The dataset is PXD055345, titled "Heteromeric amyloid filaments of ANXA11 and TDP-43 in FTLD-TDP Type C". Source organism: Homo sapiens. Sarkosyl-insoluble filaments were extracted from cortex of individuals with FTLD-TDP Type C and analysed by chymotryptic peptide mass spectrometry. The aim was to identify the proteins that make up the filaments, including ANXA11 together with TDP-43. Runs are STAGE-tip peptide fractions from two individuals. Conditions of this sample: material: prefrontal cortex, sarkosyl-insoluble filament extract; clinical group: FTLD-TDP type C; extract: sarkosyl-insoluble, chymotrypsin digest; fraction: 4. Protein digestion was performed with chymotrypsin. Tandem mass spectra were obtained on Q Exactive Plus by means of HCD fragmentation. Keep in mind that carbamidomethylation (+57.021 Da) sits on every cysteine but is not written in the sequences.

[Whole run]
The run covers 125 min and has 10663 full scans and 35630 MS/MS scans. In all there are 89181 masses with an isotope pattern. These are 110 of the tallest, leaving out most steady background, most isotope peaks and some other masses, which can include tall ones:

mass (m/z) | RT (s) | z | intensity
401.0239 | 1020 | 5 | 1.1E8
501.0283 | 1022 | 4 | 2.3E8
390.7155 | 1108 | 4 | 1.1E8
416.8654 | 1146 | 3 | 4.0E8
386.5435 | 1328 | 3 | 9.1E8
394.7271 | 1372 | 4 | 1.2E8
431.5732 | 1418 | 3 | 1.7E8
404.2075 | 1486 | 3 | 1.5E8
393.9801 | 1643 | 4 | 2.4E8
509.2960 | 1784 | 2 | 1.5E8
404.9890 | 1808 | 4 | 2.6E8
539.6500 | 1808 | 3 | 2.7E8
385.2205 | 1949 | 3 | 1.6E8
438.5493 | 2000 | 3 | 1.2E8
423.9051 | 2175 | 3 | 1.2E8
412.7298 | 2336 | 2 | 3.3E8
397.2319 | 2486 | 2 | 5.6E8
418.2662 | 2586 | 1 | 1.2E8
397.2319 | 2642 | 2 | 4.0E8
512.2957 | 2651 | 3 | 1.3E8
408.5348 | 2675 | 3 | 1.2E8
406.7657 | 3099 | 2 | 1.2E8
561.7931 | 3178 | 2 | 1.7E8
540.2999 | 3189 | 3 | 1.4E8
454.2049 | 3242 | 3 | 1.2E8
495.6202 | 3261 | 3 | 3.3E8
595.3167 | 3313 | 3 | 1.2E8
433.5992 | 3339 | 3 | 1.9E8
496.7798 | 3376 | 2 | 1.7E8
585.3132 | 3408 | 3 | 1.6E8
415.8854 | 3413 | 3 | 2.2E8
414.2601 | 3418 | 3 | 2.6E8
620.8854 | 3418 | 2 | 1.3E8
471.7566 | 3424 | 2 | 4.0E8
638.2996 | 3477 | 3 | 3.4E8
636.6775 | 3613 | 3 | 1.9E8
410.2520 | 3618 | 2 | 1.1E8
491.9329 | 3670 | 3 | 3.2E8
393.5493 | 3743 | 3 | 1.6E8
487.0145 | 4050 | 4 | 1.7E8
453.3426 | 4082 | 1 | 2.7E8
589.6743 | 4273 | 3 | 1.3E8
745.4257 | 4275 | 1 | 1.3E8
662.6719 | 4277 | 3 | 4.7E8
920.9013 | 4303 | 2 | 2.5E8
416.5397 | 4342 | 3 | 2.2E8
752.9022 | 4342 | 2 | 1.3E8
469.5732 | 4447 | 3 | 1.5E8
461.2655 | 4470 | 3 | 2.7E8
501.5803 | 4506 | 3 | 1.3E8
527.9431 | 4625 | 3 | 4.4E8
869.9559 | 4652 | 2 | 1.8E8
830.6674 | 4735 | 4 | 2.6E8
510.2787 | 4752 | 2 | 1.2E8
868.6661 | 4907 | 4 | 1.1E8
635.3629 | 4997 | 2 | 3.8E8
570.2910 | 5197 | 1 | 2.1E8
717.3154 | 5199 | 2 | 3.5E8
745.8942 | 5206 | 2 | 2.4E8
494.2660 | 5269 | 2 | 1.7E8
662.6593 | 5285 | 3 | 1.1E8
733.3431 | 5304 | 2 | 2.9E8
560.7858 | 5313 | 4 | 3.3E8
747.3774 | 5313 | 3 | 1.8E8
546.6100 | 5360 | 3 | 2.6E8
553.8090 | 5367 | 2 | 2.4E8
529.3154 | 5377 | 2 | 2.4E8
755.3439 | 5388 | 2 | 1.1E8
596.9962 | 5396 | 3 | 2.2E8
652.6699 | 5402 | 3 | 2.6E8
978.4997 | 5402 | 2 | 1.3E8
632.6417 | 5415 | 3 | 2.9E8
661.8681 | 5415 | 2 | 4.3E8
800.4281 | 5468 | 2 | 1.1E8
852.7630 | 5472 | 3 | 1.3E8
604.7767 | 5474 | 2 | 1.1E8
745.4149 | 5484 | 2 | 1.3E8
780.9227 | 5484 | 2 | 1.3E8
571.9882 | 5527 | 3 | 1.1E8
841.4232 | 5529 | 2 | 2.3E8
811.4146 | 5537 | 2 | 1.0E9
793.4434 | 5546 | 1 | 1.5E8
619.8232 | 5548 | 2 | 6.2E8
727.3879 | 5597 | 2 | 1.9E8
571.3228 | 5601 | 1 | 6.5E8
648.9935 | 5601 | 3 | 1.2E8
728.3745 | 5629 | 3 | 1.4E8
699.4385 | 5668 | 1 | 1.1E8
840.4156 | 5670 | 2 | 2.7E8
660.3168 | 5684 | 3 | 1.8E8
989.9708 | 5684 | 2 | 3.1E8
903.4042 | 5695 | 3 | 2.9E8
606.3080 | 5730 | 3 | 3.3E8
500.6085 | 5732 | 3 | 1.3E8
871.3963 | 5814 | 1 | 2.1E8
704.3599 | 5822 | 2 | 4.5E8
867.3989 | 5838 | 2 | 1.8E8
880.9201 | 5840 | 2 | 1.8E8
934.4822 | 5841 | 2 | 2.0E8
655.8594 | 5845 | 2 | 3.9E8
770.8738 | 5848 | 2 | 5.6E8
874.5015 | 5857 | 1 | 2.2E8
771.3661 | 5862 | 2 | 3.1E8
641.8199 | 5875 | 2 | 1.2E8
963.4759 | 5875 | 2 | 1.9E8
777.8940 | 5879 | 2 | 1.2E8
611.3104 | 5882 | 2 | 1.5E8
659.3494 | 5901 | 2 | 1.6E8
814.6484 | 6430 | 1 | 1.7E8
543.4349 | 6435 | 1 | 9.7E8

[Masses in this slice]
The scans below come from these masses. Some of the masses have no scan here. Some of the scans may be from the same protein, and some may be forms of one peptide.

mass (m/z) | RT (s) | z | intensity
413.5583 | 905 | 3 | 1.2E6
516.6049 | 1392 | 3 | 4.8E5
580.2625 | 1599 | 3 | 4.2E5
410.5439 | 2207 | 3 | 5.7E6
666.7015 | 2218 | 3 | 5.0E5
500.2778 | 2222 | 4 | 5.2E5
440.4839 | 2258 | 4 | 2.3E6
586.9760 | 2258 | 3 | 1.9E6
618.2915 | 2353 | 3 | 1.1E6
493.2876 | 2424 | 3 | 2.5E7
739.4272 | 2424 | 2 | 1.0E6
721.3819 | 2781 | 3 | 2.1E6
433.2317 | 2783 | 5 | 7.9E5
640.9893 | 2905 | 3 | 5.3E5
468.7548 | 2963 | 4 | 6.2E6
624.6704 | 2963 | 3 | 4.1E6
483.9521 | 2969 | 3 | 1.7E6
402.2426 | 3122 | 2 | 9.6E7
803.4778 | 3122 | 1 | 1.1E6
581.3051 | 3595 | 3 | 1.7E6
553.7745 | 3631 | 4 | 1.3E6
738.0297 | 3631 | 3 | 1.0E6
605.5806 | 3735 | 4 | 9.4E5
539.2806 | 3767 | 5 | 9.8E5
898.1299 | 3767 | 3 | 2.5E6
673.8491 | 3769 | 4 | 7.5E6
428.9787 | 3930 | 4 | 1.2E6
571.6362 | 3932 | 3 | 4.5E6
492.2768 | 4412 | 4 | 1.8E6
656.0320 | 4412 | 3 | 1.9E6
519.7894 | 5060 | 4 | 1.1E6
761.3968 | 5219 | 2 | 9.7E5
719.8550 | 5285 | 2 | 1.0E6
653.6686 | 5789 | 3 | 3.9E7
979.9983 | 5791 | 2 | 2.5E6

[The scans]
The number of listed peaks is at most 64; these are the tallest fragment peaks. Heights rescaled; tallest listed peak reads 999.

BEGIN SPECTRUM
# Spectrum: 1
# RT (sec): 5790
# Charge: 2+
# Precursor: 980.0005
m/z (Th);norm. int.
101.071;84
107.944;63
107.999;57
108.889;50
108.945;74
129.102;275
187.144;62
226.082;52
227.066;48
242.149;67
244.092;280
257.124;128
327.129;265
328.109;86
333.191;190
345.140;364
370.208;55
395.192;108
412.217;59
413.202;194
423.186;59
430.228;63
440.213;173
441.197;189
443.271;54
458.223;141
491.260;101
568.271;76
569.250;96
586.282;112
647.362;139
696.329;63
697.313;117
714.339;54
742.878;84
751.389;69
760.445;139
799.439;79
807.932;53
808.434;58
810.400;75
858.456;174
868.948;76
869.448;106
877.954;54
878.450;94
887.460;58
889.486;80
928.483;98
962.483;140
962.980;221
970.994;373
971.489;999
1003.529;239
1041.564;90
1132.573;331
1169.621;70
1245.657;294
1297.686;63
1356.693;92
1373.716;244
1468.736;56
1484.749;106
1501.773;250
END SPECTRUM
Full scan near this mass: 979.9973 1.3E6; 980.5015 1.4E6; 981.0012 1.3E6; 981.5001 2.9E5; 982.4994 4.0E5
Candidate peptides:
* QDTIQQLENELRGTKW 99%
Source protein: Neurofilament medium polypeptide (NEFM, P07197)
Fragment assignments: 101.071 -> a1, 226.082 -> b2-H2O, 227.066 -> b2-NH3, 242.149 -> IQ internal, 244.092 -> b2, 257.124 -> QQ internal, 327.129 -> b3-H2O, 328.109 -> b3-NH3, 333.191 -> y2, 345.140 -> b3, 370.208 -> IQQ internal, 430.228 -> a4, 440.213 -> b4-H2O, 441.197 -> b4-NH3, 443.271 -> RGTK internal, 458.223 -> b4, 491.260 -> y4, 568.271 -> b5-H2O, 569.250 -> b5-NH3, 586.282 -> b5, 647.362 -> y5, 696.329 -> b6-H2O, 697.313 -> b6-NH3, 714.339 -> b6, 742.878 -> y12-NH3^2+, 751.389 -> y12^2+, 760.445 -> y6, 807.932 -> y13^2+, 808.434 -> y13^2+ M+1, 810.400 -> b7-NH3, 858.456 -> y14^2+, 868.948 -> b15-H2O^2+, 869.448 -> b15-NH3^2+, 877.954 -> b15^2+, 878.450 -> b15^2+ M+1, 889.486 -> y7, 970.994 -> prec-H2O^2+, 971.489 -> prec-NH3^2+, 1003.529 -> y8, 1132.573 -> y9, 1245.657 -> y10, 1356.693 -> y11-NH3, 1373.716 -> y11, 1468.736 -> b12, 1484.749 -> y12-NH3, 1501.773 -> y12

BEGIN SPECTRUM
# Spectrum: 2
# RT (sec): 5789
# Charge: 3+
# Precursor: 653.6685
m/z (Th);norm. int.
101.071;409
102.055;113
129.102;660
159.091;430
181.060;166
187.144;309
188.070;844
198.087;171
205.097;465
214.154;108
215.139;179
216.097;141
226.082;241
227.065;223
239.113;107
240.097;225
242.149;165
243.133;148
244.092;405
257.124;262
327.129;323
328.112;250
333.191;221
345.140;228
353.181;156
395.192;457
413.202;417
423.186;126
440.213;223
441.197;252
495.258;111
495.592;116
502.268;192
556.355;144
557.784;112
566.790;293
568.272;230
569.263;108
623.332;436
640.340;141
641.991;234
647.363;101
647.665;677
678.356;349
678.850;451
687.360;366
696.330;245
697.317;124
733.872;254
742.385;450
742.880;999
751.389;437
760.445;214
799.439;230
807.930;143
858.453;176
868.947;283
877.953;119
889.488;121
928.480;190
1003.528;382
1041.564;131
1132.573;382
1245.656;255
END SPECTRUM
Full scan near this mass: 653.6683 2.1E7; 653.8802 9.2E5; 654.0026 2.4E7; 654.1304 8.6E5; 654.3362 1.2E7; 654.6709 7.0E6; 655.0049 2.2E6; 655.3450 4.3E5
Same neutral mass as scan 1, in a different charge state and at about the same time. Shared peaks include that scan's y6, y7, y8, y9, y10, y12^2+, y13^2+ and y14^2+.
Candidate peptides:
* QDTIQQLENELRGTKW 99%
Source protein: Neurofilament medium polypeptide (NEFM, P07197)
Fragment assignments: 101.071 -> a1, 102.055 -> Imm-E, 159.091 -> Imm-W, 187.144 -> TI-CO internal, 205.097 -> y1, 214.154 -> IQ-CO internal, 215.139 -> TI internal, 216.097 -> a2, 226.082 -> b2-H2O, 227.065 -> b2-NH3, 242.149 -> IQ internal, 243.133 -> LE internal, 244.092 -> b2, 257.124 -> QQ internal, 327.129 -> b3-H2O, 328.112 -> b3-NH3, 333.191 -> y2, 345.140 -> b3, 440.213 -> b4-H2O, 441.197 -> b4-NH3, 502.268 -> y8^2+, 557.784 -> y9-H2O^2+, 566.790 -> y9^2+, 568.272 -> b5-H2O, 623.332 -> y10^2+, 647.363 -> y5, 647.665 -> prec-H2O^3+, 678.356 -> y11-H2O^2+, 678.850 -> y11-NH3^2+, 687.360 -> y11^2+, 696.330 -> b6-H2O, 697.317 -> b6-NH3, 742.385 -> y12-H2O^2+, 742.880 -> y12-NH3^2+, 751.389 -> y12^2+, 760.445 -> y6, 807.930 -> y13^2+, 858.453 -> y14^2+, 868.947 -> b15-H2O^2+, 877.953 -> b15^2+, 889.488 -> y7, 1003.528 -> y8, 1132.573 -> y9, 1245.656 -> y10

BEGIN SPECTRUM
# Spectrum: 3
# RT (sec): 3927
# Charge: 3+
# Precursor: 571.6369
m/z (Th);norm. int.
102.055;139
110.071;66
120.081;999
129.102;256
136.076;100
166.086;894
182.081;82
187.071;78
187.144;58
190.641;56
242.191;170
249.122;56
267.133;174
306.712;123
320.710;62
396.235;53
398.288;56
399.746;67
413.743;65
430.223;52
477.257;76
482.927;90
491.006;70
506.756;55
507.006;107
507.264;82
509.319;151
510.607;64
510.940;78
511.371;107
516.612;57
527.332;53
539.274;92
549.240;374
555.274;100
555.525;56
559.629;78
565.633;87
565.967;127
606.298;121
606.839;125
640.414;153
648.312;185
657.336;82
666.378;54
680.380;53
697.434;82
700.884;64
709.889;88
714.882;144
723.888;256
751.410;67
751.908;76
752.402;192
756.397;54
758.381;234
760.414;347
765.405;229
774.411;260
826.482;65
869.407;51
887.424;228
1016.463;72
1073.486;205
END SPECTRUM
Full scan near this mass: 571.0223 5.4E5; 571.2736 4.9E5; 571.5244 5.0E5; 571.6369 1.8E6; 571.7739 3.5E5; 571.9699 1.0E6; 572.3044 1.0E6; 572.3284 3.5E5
Candidate peptides:
* RKLLEGEETRFSTF 99%
Source protein: Neurofilament medium polypeptide (NEFM, P07197)
Fragment assignments: 102.055 -> Imm-E, 120.081 -> Imm-F, 166.086 -> y1, 187.071 -> EG internal, 190.641 -> b3-H2O^2+, 249.122 -> y2-H2O, 267.133 -> y2, 320.710 -> b5^2+, 398.288 -> b3, 413.743 -> b7^2+, 511.371 -> b4, 565.633 -> prec-H2O^3+, 565.967 -> prec-H2O^3+ M+1, 606.839 -> b10^2+, 640.414 -> b5, 657.336 -> y5, 697.434 -> b6, 714.882 -> b12-H2O^2+, 723.888 -> b12^2+, 758.381 -> y6, 765.405 -> b13-H2O^2+, 774.411 -> b13^2+, 826.482 -> b7, 869.407 -> y7-H2O, 887.424 -> y7, 1016.463 -> y8, 1073.486 -> y9

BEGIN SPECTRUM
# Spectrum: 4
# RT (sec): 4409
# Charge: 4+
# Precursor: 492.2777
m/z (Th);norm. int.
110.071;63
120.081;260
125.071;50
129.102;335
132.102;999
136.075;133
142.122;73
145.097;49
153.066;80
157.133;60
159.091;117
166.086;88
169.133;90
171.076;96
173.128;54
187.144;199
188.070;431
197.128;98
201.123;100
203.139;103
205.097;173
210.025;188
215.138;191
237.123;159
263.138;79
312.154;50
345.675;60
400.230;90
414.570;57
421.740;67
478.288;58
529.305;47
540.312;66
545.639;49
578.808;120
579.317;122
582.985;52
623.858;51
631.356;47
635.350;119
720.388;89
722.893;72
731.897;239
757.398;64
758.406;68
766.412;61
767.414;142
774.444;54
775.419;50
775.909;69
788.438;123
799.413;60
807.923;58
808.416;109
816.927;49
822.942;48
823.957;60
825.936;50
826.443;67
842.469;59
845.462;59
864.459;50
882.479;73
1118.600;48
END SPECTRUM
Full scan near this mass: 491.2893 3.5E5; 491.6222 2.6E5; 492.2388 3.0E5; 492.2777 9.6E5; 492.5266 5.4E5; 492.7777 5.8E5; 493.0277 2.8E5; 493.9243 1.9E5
Candidate peptides:
* ITVERKDYLKTDISTAL 99%
Source protein: Neurofilament medium polypeptide (NEFM, P07197)
Fragment assignments: 132.102 -> y1, 136.075 -> Imm-Y, 187.144 -> a2, 197.128 -> b2-H2O, 203.139 -> y2, 215.138 -> b2, 400.230 -> RKD internal, 421.740 -> b7^2+, 623.858 -> b10^2+, 722.893 -> b12-H2O^2+, 731.897 -> b12^2+, 788.438 -> b13^2+, 842.469 -> b7, 882.479 -> b15^2+

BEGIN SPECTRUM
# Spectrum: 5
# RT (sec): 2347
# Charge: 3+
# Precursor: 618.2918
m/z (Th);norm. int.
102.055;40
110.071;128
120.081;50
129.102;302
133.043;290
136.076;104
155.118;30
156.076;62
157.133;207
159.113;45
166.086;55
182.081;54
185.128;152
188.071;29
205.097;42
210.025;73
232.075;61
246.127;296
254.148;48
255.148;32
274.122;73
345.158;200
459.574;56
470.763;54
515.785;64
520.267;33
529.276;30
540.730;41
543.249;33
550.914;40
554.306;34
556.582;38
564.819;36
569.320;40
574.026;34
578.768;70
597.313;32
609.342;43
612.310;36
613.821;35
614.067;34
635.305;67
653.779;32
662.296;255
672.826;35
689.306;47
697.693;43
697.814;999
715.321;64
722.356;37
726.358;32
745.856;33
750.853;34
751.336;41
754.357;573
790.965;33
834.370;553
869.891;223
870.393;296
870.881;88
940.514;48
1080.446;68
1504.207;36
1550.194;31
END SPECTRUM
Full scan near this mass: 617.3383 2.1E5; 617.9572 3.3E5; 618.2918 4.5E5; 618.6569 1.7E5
Candidate peptides:
* LACIASRPGQCGRADGY at M+1 90%
Source protein: Small ribosomal subunit protein eS8 (RPS8, P62241)
Fragment assignments: 133.043 -> Imm-C(cam), 136.076 -> Imm-Y, 157.133 -> a2, 182.081 -> y1, 185.128 -> b2, 232.075 -> AC internal, 246.127 -> CI-CO internal, 274.122 -> CI internal, 345.158 -> b3, 529.276 -> b5, 540.730 -> y10^2+, 556.582 -> y15^3+, 653.779 -> y12-NH3^2+, 662.296 -> y12^2+, 689.306 -> y13-NH3^2+, 697.814 -> y13^2+, 754.357 -> y14^2+, 834.370 -> y15^2+, 869.891 -> y16^2+, 870.393 -> y16^2+ M+1, 1080.446 -> y10

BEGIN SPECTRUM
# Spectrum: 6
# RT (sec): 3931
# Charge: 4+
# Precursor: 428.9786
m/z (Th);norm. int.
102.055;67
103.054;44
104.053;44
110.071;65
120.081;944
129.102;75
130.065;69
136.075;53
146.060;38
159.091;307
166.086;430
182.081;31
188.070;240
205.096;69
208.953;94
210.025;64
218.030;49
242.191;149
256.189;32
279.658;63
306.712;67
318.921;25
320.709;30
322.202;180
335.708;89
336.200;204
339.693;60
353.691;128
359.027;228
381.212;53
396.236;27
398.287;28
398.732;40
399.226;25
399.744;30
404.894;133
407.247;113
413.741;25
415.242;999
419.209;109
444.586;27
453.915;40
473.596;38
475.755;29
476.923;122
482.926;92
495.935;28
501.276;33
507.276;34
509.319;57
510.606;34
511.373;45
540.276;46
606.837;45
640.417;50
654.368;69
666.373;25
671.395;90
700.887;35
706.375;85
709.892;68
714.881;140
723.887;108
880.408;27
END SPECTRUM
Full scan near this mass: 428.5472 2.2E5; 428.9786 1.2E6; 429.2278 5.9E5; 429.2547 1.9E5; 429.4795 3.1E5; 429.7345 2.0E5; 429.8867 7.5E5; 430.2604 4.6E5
Same neutral mass as scan 3, in a different charge state and at about the same time. Recurring here: scan 3's b3, b4, b5, b5^2+, b7^2+, b10^2+, b12^2+ and y1.
Candidate peptides:
* RKLLEGEETRFSTF 99%
Source protein: Neurofilament medium polypeptide (NEFM, P07197)
Fragment assignments: 102.055 -> Imm-E, 120.081 -> Imm-F, 166.086 -> y1, 256.189 -> b4^2+, 320.709 -> b5^2+, 398.287 -> b3, 404.894 -> b10^3+, 413.741 -> b7^2+, 453.915 -> b11^3+, 482.926 -> b12^3+, 511.373 -> b4, 606.837 -> b10^2+, 640.417 -> b5, 714.881 -> b12-H2O^2+, 723.887 -> b12^2+

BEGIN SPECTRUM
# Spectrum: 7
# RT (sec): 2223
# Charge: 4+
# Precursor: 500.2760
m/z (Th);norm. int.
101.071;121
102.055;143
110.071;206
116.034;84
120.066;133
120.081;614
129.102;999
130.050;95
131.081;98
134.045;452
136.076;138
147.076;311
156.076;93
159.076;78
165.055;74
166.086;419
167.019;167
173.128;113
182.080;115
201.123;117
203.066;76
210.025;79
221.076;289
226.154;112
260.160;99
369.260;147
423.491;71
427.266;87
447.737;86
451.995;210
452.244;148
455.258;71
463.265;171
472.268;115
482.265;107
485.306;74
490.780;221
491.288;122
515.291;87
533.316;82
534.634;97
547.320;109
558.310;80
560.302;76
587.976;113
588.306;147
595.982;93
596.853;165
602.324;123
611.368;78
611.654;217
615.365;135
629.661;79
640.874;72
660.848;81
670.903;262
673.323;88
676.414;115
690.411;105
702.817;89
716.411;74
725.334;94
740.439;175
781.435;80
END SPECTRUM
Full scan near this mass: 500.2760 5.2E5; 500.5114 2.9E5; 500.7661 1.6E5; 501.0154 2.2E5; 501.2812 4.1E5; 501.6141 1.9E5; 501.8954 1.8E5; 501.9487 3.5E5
Candidate peptides:
* KVEKVTSHAIVKEVTQSD 90%
Source protein: Neurofilament medium polypeptide (NEFM, P07197)
Fragment assignments: 101.071 -> Imm-Q, 102.055 -> Imm-E, 110.071 -> Imm-H, 116.034 -> y1-H2O, 134.045 -> y1, 203.066 -> y2-H2O, 221.076 -> y2, 455.258 -> b8^2+, 482.265 -> b9-NH3^2+, 485.306 -> b4, 490.780 -> b9^2+, 547.320 -> b10^2+, 596.853 -> b11^2+, 716.411 -> b13-H2O^2+

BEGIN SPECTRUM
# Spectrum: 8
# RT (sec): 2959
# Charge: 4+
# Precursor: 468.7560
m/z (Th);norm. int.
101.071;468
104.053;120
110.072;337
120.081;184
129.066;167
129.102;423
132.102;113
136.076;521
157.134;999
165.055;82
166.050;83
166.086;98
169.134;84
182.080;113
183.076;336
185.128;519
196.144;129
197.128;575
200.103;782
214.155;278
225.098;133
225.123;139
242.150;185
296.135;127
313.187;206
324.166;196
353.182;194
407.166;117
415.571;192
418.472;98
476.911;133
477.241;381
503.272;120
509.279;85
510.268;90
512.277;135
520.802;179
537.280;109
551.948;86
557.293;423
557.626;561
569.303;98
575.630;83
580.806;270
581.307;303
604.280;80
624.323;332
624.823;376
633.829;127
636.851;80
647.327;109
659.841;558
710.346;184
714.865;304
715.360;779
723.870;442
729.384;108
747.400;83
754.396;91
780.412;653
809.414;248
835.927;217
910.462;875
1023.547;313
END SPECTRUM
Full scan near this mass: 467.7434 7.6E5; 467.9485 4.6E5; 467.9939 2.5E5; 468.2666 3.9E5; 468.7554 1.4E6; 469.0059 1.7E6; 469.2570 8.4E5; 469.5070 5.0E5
Candidate peptides:
* LAQIQASHITVERKDY 99%
Source protein: Neurofilament medium polypeptide (NEFM, P07197)
Fragment assignments: 101.071 -> Imm-Q, 110.072 -> Imm-H, 136.076 -> Imm-Y, 157.134 -> a2, 182.080 -> y1, 185.128 -> b2, 200.103 -> AQ internal, 214.155 -> QI-CO internal, 225.098 -> SH internal, 242.150 -> QI internal, 296.135 -> ASH internal, 313.187 -> b3, 503.272 -> y8-H2O^2+, 512.277 -> y8^2+, 580.806 -> y9^2+, 581.307 -> y4, 624.323 -> y10^2+, 624.823 -> y10^2+ M+1, 659.841 -> y11^2+, 710.346 -> y5, 714.865 -> y12-H2O^2+, 715.360 -> y12-NH3^2+, 723.870 -> y12^2+, 780.412 -> y13^2+, 809.414 -> y6, 835.927 -> y14-NH3^2+, 910.462 -> y7, 1023.547 -> y8

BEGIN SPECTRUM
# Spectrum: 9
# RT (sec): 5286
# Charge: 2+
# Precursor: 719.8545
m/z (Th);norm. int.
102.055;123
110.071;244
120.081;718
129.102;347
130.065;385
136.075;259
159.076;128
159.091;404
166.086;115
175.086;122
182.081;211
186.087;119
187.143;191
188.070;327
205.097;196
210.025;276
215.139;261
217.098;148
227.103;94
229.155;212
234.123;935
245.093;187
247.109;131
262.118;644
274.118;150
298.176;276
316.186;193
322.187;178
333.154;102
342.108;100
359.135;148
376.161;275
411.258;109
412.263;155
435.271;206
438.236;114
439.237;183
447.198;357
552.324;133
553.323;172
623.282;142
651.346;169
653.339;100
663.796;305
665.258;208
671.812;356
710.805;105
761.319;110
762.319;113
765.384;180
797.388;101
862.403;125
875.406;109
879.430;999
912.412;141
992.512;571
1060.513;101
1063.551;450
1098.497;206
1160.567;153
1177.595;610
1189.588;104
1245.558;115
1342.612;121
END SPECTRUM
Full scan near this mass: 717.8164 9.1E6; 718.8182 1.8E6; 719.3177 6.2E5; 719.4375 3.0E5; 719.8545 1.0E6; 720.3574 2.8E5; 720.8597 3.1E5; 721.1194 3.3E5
Candidate peptides:
* NFNAINNSEIRF 99%
Source protein: Leukotriene A-4 hydrolase (LTA4H, P09960)
Fragment assignments: 102.055 -> Imm-E, 120.081 -> Imm-F, 166.086 -> y1, 186.087 -> NA internal, 234.123 -> a2, 245.093 -> b2-NH3, 262.118 -> b2, 322.187 -> y2, 333.154 -> FNA internal, 359.135 -> b3-NH3, 376.161 -> b3, 435.271 -> y3, 447.198 -> b4, 651.346 -> y5, 765.384 -> y6, 862.403 -> y7-NH3, 875.406 -> b8, 879.430 -> y7, 992.512 -> y8, 1063.551 -> y9, 1160.567 -> y10-NH3, 1177.595 -> y10

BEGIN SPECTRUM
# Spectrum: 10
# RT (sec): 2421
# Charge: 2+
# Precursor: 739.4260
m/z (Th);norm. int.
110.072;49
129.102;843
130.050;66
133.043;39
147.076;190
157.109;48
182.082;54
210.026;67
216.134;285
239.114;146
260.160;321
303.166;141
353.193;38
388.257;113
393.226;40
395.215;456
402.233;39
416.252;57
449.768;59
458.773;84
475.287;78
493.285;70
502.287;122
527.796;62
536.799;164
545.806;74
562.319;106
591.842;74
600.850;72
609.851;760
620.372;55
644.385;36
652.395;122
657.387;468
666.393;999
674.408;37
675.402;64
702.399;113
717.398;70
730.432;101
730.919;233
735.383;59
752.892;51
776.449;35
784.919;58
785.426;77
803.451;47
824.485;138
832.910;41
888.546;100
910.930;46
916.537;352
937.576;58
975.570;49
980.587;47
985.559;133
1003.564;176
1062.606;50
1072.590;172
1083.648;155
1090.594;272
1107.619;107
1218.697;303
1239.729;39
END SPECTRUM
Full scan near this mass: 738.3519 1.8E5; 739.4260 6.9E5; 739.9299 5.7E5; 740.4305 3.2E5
Candidate peptides:
* THRPPITISSKIQ 99%
Source protein: Neurofilament medium polypeptide (NEFM, P07197)
Fragment assignments: 110.072 -> Imm-H, 130.050 -> y1-NH3, 147.076 -> y1, 216.134 -> SK internal, 239.114 -> b2, 260.160 -> y2, 303.166 -> SSK internal, 388.257 -> y3, 393.226 -> b7-H2O^2+, 395.215 -> b3, 402.233 -> b7^2+, 416.252 -> ISSK internal, 449.768 -> b8-H2O^2+, 458.773 -> b8^2+, 475.287 -> y4, 493.285 -> b9-H2O^2+, 502.287 -> b9^2+, 536.799 -> b10-H2O^2+, 545.806 -> b10^2+, 562.319 -> y5, 600.850 -> b11-H2O^2+, 609.851 -> b11^2+, 620.372 -> y11^2+, 657.387 -> y6-H2O, 666.393 -> b12^2+, 674.408 -> a6, 675.402 -> y6, 702.399 -> b6, 730.919 -> prec-NH3^2+, 776.449 -> y7, 803.451 -> b7, 888.546 -> a8, 916.537 -> b8, 975.570 -> a9, 985.559 -> b9-H2O, 1003.564 -> b9, 1062.606 -> a10, 1072.590 -> b10-H2O, 1083.648 -> y10, 1090.594 -> b10, 1218.697 -> b11, 1239.729 -> y11

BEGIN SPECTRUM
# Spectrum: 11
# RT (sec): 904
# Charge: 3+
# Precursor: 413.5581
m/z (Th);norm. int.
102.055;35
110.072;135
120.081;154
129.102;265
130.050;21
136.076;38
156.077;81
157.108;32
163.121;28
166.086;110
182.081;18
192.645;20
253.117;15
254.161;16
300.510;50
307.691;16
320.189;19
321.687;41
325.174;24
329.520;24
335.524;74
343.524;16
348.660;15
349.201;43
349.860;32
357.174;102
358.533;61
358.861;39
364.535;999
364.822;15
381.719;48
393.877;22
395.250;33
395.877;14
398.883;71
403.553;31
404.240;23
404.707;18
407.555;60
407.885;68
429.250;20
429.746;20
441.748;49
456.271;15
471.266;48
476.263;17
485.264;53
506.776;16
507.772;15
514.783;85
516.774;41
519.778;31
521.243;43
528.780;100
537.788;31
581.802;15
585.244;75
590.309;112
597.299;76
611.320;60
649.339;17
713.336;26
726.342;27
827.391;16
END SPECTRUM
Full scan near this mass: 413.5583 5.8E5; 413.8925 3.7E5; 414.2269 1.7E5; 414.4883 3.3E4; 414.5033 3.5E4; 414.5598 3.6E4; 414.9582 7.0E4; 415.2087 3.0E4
Candidate peptides:
* RRVTETRSSF 99%
Source protein: Neurofilament medium polypeptide (NEFM, P07197)
Fragment assignments: 102.055 -> Imm-E, 120.081 -> Imm-F, 157.108 -> b2^2+, 166.086 -> y1, 253.117 -> y2, 321.687 -> b5^2+, 395.250 -> b3-NH3, 407.555 -> prec-H2O^3+, 407.885 -> prec-NH3^3+, 441.748 -> b7-NH3^2+, 485.264 -> b8-NH3^2+, 528.780 -> b9-NH3^2+, 597.299 -> y5, 726.342 -> y6, 827.391 -> y7

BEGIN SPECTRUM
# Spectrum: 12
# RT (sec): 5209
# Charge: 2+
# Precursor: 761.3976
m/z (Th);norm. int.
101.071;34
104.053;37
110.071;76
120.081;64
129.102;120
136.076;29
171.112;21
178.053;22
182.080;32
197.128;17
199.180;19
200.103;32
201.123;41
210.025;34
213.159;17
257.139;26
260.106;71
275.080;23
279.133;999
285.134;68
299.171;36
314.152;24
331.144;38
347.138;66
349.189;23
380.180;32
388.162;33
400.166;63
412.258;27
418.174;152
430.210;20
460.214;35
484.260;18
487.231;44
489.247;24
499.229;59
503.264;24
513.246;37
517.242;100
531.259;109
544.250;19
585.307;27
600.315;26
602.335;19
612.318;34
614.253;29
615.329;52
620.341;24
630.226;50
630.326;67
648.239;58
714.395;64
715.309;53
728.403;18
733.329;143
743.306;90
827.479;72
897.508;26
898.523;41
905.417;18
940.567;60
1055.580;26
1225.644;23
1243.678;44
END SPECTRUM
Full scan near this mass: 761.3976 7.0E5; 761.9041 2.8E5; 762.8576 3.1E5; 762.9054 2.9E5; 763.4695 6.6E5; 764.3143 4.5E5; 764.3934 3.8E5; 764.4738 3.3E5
Candidate peptides:
* VKNCIVLIDSTPY 90%
Source protein: Small ribosomal subunit protein eS8 (RPS8, P62241)
Fragment assignments: 136.076 -> Imm-Y, 182.080 -> y1, 279.133 -> y2, 349.189 -> b6-NH3^2+, 380.180 -> y3, 388.162 -> NCI internal, 487.231 -> NCIV internal, 615.329 -> b5, 714.395 -> b6, 827.479 -> b7, 940.567 -> b8, 1055.580 -> b9, 1225.644 -> b11-H2O, 1243.678 -> b11

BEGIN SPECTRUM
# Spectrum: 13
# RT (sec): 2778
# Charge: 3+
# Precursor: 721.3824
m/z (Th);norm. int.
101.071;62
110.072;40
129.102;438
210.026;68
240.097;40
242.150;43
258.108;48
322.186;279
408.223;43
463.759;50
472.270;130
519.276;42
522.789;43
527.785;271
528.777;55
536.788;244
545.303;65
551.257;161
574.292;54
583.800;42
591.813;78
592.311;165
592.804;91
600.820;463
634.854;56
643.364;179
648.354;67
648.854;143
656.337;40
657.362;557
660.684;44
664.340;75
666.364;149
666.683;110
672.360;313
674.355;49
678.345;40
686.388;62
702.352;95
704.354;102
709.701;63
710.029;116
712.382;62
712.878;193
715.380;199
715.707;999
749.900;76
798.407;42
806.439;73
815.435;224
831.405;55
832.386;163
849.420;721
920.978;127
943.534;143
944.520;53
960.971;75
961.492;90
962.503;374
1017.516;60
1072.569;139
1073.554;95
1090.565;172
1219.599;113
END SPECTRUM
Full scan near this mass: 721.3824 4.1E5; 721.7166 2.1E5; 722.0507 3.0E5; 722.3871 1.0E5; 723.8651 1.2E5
Candidate peptides:
* KLSRSNEKEQLQGLNDRF 99%
Source protein: Neurofilament medium polypeptide (NEFM, P07197)
Fragment assignments: 101.071 -> Imm-Q, 240.097 -> EQ-H2O internal, 242.150 -> QL internal, 258.108 -> EQ internal, 322.186 -> y2, 408.223 -> b7^2+, 463.759 -> b8-NH3^2+, 472.270 -> b8^2+, 527.785 -> b9-H2O^2+, 536.788 -> b9^2+, 551.257 -> y4, 591.813 -> b10-H2O^2+, 592.311 -> b10-NH3^2+, 600.820 -> b10^2+, 648.354 -> b11-H2O^2+, 648.854 -> b11-NH3^2+, 657.362 -> b11^2+, 664.340 -> y5, 674.355 -> y11^2+, 686.388 -> b6, 712.382 -> b12-H2O^2+, 712.878 -> b12-NH3^2+, 715.380 -> prec-H2O^3+, 715.707 -> prec-NH3^3+, 749.900 -> b13^2+, 798.407 -> b7-NH3, 806.439 -> b14^2+, 815.435 -> b7, 831.405 -> y7-H2O, 832.386 -> y7-NH3, 849.420 -> y7, 920.978 -> b16^2+, 943.534 -> b8, 960.971 -> y16^2+, 962.503 -> y8, 1017.516 -> y17^2+, 1072.569 -> b9, 1090.565 -> y9, 1219.599 -> y10

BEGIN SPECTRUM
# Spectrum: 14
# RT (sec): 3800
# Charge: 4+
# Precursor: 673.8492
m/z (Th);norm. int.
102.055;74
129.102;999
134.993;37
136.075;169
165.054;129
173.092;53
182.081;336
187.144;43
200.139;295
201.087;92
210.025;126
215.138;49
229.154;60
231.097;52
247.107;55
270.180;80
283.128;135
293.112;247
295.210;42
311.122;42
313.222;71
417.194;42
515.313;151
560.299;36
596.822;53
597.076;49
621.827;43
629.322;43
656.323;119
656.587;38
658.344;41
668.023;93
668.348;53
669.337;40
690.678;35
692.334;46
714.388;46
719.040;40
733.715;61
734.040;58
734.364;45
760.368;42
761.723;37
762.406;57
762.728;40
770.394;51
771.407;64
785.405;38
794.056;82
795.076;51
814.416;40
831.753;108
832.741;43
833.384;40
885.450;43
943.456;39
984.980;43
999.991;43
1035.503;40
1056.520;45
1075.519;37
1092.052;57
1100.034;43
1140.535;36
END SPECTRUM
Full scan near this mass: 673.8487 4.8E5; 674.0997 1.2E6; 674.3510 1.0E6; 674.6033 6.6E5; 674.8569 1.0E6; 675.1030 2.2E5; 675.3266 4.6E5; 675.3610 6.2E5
Candidate peptides:
* AKLTEAAEQNKEAIRSAKEEIAEY 90%
Source protein: Neurofilament medium polypeptide (NEFM, P07197)
Fragment assignments: 102.055 -> Imm-E, 136.075 -> Imm-Y, 182.081 -> y1, 200.139 -> b2, 293.112 -> y2-H2O, 295.210 -> b3-H2O, 311.122 -> y2, 313.222 -> b3, 668.348 -> b7-NH3, 669.337 -> prec-H2O^4+, 760.368 -> y20^3+, 794.056 -> y21^3+, 814.416 -> b8, 831.753 -> y22^3+, 1056.520 -> b10, 1075.519 -> y19^2+

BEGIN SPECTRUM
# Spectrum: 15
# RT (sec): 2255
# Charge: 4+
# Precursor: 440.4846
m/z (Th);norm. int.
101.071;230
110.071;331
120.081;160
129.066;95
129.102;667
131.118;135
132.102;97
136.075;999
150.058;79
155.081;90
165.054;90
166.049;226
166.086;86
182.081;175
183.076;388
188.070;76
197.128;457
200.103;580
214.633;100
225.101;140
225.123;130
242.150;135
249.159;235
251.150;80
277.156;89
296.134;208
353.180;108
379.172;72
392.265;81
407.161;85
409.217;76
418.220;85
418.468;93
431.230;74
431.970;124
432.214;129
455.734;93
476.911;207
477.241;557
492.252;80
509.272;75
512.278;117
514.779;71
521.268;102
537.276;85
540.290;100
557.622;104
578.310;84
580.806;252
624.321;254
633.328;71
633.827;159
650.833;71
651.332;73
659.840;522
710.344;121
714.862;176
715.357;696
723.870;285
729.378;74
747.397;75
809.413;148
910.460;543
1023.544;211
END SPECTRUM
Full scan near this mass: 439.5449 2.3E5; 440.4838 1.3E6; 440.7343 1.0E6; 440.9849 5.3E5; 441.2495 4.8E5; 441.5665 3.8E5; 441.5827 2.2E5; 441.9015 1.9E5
Relative to scan 8, this peptide measures about 113.09 Da lighter. Recurring here: that scan's y5, y6, y7, y8, y9^2+, y10^2+, y11^2+ and y12^2+. Shifted by that mass, divided by the ion's charge: that scan's b3 to 200.103 (b2 here), y8^2+ to 455.734 (y7^2+ here).
Candidate peptides:
* AQIQASHITVERKDY 99%
Source protein: Neurofilament medium polypeptide (NEFM, P07197)
Fragment assignments: 101.071 -> Imm-Q, 110.071 -> Imm-H, 136.075 -> Imm-Y, 182.081 -> y1, 183.076 -> b2-NH3, 200.103 -> b2, 242.150 -> QI internal, 251.150 -> HI internal, 296.134 -> ASH internal, 409.217 -> ASHI internal, 455.734 -> y7^2+, 512.278 -> b5, 580.806 -> y9^2+, 624.321 -> y10^2+, 650.833 -> y11-H2O^2+, 651.332 -> y11-NH3^2+, 659.840 -> y11^2+, 710.344 -> y5, 714.862 -> y12-H2O^2+, 715.357 -> y12-NH3^2+, 723.870 -> y12^2+, 809.413 -> y6, 910.460 -> y7, 1023.544 -> y8

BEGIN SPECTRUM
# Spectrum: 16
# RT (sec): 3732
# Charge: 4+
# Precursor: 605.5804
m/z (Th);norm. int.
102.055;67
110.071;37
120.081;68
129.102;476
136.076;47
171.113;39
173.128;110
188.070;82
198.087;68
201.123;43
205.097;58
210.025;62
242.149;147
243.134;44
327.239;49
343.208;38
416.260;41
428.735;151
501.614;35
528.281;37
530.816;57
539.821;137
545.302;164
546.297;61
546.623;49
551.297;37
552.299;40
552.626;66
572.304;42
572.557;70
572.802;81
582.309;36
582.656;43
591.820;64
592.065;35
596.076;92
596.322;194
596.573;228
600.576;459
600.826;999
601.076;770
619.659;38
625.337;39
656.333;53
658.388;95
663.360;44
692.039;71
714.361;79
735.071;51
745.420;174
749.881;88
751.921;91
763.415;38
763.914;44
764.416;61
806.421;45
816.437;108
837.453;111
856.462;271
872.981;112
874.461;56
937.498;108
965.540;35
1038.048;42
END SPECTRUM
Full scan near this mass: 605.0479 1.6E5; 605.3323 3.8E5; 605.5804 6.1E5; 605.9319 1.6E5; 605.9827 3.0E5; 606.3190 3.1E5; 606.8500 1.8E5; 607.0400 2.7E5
Candidate peptides:
* QSKSIELESVRGTKESLERQL at M+2 98%
Source protein: Neurofilament medium polypeptide (NEFM, P07197)
Fragment assignments: 102.055 -> Imm-E, 173.128 -> SI-CO internal, 198.087 -> b2-H2O, 201.123 -> SI internal, 242.149 -> y2-H2O, 243.134 -> y2-NH3, 343.208 -> SVR internal, 416.260 -> y3, 501.614 -> y13^3+, 528.281 -> y4-NH3, 545.302 -> y4, 551.297 -> b10^2+, 572.304 -> y10-NH3^2+, 572.802 -> y10-NH3^2+ M+1, 600.576 -> prec-H2O^4+, 600.826 -> prec-NH3^4+, 601.076 -> prec-NH3^4+ M+1, 625.337 -> y16^3+, 658.388 -> y5, 692.039 -> y18^3+, 745.420 -> y6, 751.921 -> y13^2+, 763.415 -> b14-H2O^2+, 763.914 -> b14-NH3^2+, 764.416 -> b14-NH3^2+ M+1, 816.437 -> y14^2+, 872.981 -> y15^2+, 874.461 -> y7, 937.498 -> y16^2+

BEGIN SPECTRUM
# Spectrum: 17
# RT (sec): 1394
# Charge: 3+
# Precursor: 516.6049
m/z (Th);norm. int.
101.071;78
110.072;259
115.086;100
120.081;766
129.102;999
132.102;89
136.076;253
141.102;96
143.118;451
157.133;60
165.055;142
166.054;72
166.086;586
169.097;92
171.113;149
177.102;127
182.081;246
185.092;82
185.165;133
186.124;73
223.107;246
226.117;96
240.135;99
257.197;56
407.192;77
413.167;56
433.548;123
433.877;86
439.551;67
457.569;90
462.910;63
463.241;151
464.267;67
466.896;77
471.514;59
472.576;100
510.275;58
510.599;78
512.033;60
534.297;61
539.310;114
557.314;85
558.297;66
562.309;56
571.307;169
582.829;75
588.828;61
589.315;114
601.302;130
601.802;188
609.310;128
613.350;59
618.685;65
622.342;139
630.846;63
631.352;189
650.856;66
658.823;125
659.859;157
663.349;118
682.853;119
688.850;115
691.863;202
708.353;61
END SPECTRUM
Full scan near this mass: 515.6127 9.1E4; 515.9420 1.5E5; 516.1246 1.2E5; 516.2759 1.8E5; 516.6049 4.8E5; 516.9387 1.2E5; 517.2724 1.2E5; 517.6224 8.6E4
Candidate peptides: no confident match

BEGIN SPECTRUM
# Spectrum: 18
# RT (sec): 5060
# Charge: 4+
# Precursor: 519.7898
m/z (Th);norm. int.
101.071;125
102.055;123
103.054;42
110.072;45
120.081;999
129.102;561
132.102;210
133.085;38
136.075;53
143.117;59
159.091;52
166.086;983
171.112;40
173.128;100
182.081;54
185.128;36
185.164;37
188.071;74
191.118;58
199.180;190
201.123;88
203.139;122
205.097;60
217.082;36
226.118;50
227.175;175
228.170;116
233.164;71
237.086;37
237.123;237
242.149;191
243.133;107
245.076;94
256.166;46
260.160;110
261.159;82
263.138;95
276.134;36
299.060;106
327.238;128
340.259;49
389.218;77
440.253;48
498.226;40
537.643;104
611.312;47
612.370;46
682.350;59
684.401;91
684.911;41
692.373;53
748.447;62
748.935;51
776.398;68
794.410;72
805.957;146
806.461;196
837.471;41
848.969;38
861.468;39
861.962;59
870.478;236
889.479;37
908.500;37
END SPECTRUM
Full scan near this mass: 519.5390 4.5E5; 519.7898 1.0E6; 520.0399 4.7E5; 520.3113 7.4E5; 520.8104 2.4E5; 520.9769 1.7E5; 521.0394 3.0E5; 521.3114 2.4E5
Candidate peptides:
* VKVELDKKVQSLQDEVAF at M+1 90%
Source protein: Neurofilament medium polypeptide (NEFM, P07197)
Fragment assignments: 101.071 -> Imm-Q, 102.055 -> Imm-E, 120.081 -> Imm-F, 143.117 -> VA-CO internal, 166.086 -> y1, 171.112 -> VA internal, 173.128 -> SL-CO internal, 201.123 -> SL internal, 217.082 -> DE-CO internal, 228.170 -> b2, 237.123 -> y2, 242.149 -> LQ internal, 243.133 -> EL internal, 245.076 -> DE internal, 327.238 -> b3, 537.643 -> b14^3+, 748.447 -> b13^2+, 805.957 -> b14^2+, 806.461 -> b14^2+ M+1, 861.468 -> b15-H2O^2+, 861.962 -> b15-NH3^2+, 870.478 -> b15^2+

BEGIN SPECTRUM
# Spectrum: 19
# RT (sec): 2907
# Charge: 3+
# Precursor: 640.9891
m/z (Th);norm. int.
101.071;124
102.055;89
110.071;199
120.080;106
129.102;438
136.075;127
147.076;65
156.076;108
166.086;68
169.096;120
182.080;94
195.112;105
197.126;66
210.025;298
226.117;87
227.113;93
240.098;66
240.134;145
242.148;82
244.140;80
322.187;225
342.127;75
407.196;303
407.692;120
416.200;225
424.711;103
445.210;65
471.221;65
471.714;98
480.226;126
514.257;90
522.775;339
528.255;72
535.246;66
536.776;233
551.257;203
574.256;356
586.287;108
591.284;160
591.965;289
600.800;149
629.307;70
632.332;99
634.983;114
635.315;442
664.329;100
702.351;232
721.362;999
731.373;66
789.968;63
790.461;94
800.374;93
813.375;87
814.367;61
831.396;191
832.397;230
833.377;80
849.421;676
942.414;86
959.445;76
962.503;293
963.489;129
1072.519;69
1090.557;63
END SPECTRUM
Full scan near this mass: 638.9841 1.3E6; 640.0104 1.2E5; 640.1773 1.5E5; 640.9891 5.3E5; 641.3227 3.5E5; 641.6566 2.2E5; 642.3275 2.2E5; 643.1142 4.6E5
Against scan 13, the neutral mass is about 241.18 Da lighter. Recurring here: scan 13's y2, y4, y5, y7, y8 and y9. Shifted by that mass, divided by the ion's charge: that scan's b6 to 445.210 (b4 here), b7 to 574.256 (b5 here), b8 to 702.351 (b6 here), b9 to 831.396 (b7 here), b9^2+ to 416.200 (b7^2+ here).
Candidate peptides:
* SRSNEKEQLQGLNDRF 99%
Source protein: Neurofilament medium polypeptide (NEFM, P07197)
Fragment assignments: 101.071 -> Imm-Q, 102.055 -> Imm-E, 120.080 -> Imm-F, 166.086 -> y1, 227.113 -> b2-NH3, 242.148 -> QL internal, 244.140 -> b2, 322.187 -> y2, 407.196 -> b7-H2O^2+, 407.692 -> b7-NH3^2+, 416.200 -> b7^2+, 445.210 -> b4, 471.221 -> b8-H2O^2+, 471.714 -> b8-NH3^2+, 480.226 -> b8^2+, 528.255 -> b9-NH3^2+, 536.776 -> b9^2+, 551.257 -> y4, 574.256 -> b5, 600.800 -> b10^2+, 629.307 -> b11^2+, 634.983 -> prec-H2O^3+, 635.315 -> prec-NH3^3+, 664.329 -> y5, 702.351 -> b6, 721.362 -> y6, 813.375 -> b7-H2O, 814.367 -> b7-NH3, 831.396 -> b7, 832.397 -> y7-NH3, 849.421 -> y7, 942.414 -> b8-NH3, 959.445 -> b8, 962.503 -> y8, 1072.519 -> b9, 1090.557 -> y9

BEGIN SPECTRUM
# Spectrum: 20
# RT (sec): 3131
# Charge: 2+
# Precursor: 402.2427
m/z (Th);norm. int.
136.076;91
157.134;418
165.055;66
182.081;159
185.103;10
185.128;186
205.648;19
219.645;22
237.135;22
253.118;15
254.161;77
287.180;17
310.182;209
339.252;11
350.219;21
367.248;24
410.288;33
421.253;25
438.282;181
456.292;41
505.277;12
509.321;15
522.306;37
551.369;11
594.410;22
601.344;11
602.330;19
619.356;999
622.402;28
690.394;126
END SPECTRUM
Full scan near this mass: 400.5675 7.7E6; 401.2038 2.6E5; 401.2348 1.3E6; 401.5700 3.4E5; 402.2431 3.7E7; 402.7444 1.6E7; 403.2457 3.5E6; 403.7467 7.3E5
Candidate peptides:
* LAPRLAY 99%
Source protein: Neurofilament medium polypeptide (NEFM, P07197)
Fragment assignments: 136.076 -> Imm-Y, 157.134 -> a2, 182.081 -> y1, 185.128 -> b2, 219.645 -> b4^2+, 253.118 -> y2, 254.161 -> PR internal, 310.182 -> y5^2+, 367.248 -> PRL internal, 410.288 -> a4, 421.253 -> b4-NH3, 438.282 -> b4, 505.277 -> y4-NH3, 522.306 -> y4, 551.369 -> b5, 594.410 -> a6, 602.330 -> y5-NH3, 619.356 -> y5, 622.402 -> b6, 690.394 -> y6

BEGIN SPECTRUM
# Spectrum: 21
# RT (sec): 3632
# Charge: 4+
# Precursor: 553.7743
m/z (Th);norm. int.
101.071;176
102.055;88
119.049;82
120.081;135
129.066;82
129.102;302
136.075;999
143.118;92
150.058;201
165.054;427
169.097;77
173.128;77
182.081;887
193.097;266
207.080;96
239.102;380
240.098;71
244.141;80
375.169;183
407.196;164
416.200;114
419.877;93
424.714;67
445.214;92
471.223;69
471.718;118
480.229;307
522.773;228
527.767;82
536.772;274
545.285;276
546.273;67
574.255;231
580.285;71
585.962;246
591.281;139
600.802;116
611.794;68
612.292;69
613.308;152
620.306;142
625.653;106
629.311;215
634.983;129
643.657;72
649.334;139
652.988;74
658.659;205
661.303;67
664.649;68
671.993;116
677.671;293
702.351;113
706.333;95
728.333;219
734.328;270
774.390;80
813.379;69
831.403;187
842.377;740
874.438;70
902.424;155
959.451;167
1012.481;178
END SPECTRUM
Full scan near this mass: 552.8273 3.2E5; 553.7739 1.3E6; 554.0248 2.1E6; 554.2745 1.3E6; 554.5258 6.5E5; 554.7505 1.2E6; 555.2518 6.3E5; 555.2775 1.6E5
Relative to scan 19, the neutral mass is about 291.12 Da heavier. Recurring here: scan 19's b5, b6, b7^2+, b8, b8^2+, b9^2+, b10^2+ and b11^2+. Shifted by that mass: scan 19's y2 to 613.308 (y5 here), y4 to 842.377 (y7 here), y6 to 1012.481 (y9 here).
Candidate peptides:
* SRSNEKEQLQGLNDRFAGY 99%
Source protein: Neurofilament medium polypeptide (NEFM, P07197)
Fragment assignments: 101.071 -> Imm-Q, 102.055 -> Imm-E, 120.081 -> Imm-F, 129.066 -> AG internal, 136.075 -> Imm-Y, 182.081 -> y1, 239.102 -> y2, 244.141 -> b2, 407.196 -> b7-H2O^2+, 416.200 -> b7^2+, 419.877 -> b11^3+, 445.214 -> b4, 471.223 -> b8-H2O^2+, 471.718 -> b8-NH3^2+, 480.229 -> b8^2+, 527.767 -> b9-H2O^2+, 536.772 -> b9^2+, 574.255 -> b5, 585.962 -> b15^3+, 600.802 -> b10^2+, 613.308 -> y5, 620.306 -> b11-H2O^2+, 629.311 -> b11^2+, 634.983 -> b16^3+, 658.659 -> b17^3+, 677.671 -> b18^3+, 702.351 -> b6, 728.333 -> y6, 813.379 -> b7-H2O, 842.377 -> y7, 959.451 -> b8, 1012.481 -> y9

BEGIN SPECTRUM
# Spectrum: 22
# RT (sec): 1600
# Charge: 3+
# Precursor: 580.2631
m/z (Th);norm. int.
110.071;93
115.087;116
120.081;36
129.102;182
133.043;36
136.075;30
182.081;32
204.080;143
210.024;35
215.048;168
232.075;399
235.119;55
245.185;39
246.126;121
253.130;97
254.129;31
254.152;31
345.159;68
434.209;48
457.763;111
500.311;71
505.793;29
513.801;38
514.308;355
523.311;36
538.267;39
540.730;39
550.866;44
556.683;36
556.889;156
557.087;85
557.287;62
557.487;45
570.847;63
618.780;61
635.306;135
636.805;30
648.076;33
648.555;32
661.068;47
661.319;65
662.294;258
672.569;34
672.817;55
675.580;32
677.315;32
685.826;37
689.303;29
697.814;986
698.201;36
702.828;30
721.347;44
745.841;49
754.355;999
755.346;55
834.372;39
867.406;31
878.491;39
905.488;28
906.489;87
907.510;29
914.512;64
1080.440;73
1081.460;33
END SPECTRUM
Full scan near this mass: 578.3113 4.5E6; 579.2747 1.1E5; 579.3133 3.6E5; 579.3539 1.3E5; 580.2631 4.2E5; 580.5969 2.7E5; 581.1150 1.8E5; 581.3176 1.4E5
Candidate peptides:
* ACIASRPGQCGRADGY 90%
Source protein: Small ribosomal subunit protein eS8 (RPS8, P62241)
Fragment assignments: 133.043 -> Imm-C(cam), 136.075 -> Imm-Y, 182.081 -> y1, 204.080 -> a2, 232.075 -> b2, 345.159 -> b3, 540.730 -> y10^2+, 618.780 -> y11^2+, 662.294 -> y12^2+, 689.303 -> y13-NH3^2+, 697.814 -> y13^2+, 745.841 -> y14-NH3^2+, 754.355 -> y14^2+, 834.372 -> y15^2+, 1080.440 -> y10

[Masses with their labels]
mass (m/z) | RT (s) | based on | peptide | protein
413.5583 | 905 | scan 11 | RRVTETRSSF | NEFM
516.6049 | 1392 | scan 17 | unknown | -
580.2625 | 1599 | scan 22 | ACIASRPGQCGRADGY | RPS8
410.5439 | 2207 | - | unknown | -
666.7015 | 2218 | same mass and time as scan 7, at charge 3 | KVEKVTSHAIVKEVTQSD | NEFM
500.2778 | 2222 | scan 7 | KVEKVTSHAIVKEVTQSD | NEFM
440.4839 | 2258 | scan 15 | AQIQASHITVERKDY | NEFM
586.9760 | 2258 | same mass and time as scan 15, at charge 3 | AQIQASHITVERKDY | NEFM
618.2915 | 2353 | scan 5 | LACIASRPGQCGRADGY at M+1 | RPS8
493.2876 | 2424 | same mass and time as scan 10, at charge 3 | THRPPITISSKIQ | NEFM
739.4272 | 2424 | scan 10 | THRPPITISSKIQ | NEFM
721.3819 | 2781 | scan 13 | KLSRSNEKEQLQGLNDRF | NEFM
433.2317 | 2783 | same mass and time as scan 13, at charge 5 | KLSRSNEKEQLQGLNDRF | NEFM
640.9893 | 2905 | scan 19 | SRSNEKEQLQGLNDRF | NEFM
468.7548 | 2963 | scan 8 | LAQIQASHITVERKDY | NEFM
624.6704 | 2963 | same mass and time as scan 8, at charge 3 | LAQIQASHITVERKDY | NEFM
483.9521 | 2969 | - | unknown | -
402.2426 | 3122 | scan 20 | LAPRLAY | NEFM
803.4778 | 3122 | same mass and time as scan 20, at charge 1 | LAPRLAY | NEFM
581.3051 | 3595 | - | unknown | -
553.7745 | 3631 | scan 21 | SRSNEKEQLQGLNDRFAGY | NEFM
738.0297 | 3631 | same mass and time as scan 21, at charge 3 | SRSNEKEQLQGLNDRFAGY | NEFM
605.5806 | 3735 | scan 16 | QSKSIELESVRGTKESLERQL at M+2 | NEFM
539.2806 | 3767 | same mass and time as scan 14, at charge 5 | AKLTEAAEQNKEAIRSAKEEIAEY | NEFM
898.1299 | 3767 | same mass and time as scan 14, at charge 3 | AKLTEAAEQNKEAIRSAKEEIAEY | NEFM
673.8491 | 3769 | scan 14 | AKLTEAAEQNKEAIRSAKEEIAEY | NEFM
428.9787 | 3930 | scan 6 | RKLLEGEETRFSTF | NEFM
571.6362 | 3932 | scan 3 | RKLLEGEETRFSTF | NEFM
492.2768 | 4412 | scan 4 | ITVERKDYLKTDISTAL | NEFM
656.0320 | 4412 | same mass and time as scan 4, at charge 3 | ITVERKDYLKTDISTAL | NEFM
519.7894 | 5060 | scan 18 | VKVELDKKVQSLQDEVAF at M+1 | NEFM
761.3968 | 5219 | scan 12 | VKNCIVLIDSTPY | RPS8
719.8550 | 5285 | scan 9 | NFNAINNSEIRF | LTA4H
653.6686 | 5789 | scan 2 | QDTIQQLENELRGTKW | NEFM
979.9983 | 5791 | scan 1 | QDTIQQLENELRGTKW | NEFM

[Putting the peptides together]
- Scans 1, 2, 3, 4, 6, 7, 8, 10, 11, 13, 14, 15, 16, 18, 19, 20 and 21: 15 peptides of Neurofilament medium polypeptide (NEFM, P07197). These scans cover residues 15-24, 57-63, 95-115, 216-233, 246-270, 297-320, 325-345, 360-375, 402-415, 425-437 and 899-916 of its 916 residues.
- Scans 5, 12 and 22: 3 peptides of Small ribosomal subunit protein eS8 (RPS8, P62241). These scans cover residues 97-109 and 172-188 of its 208 residues.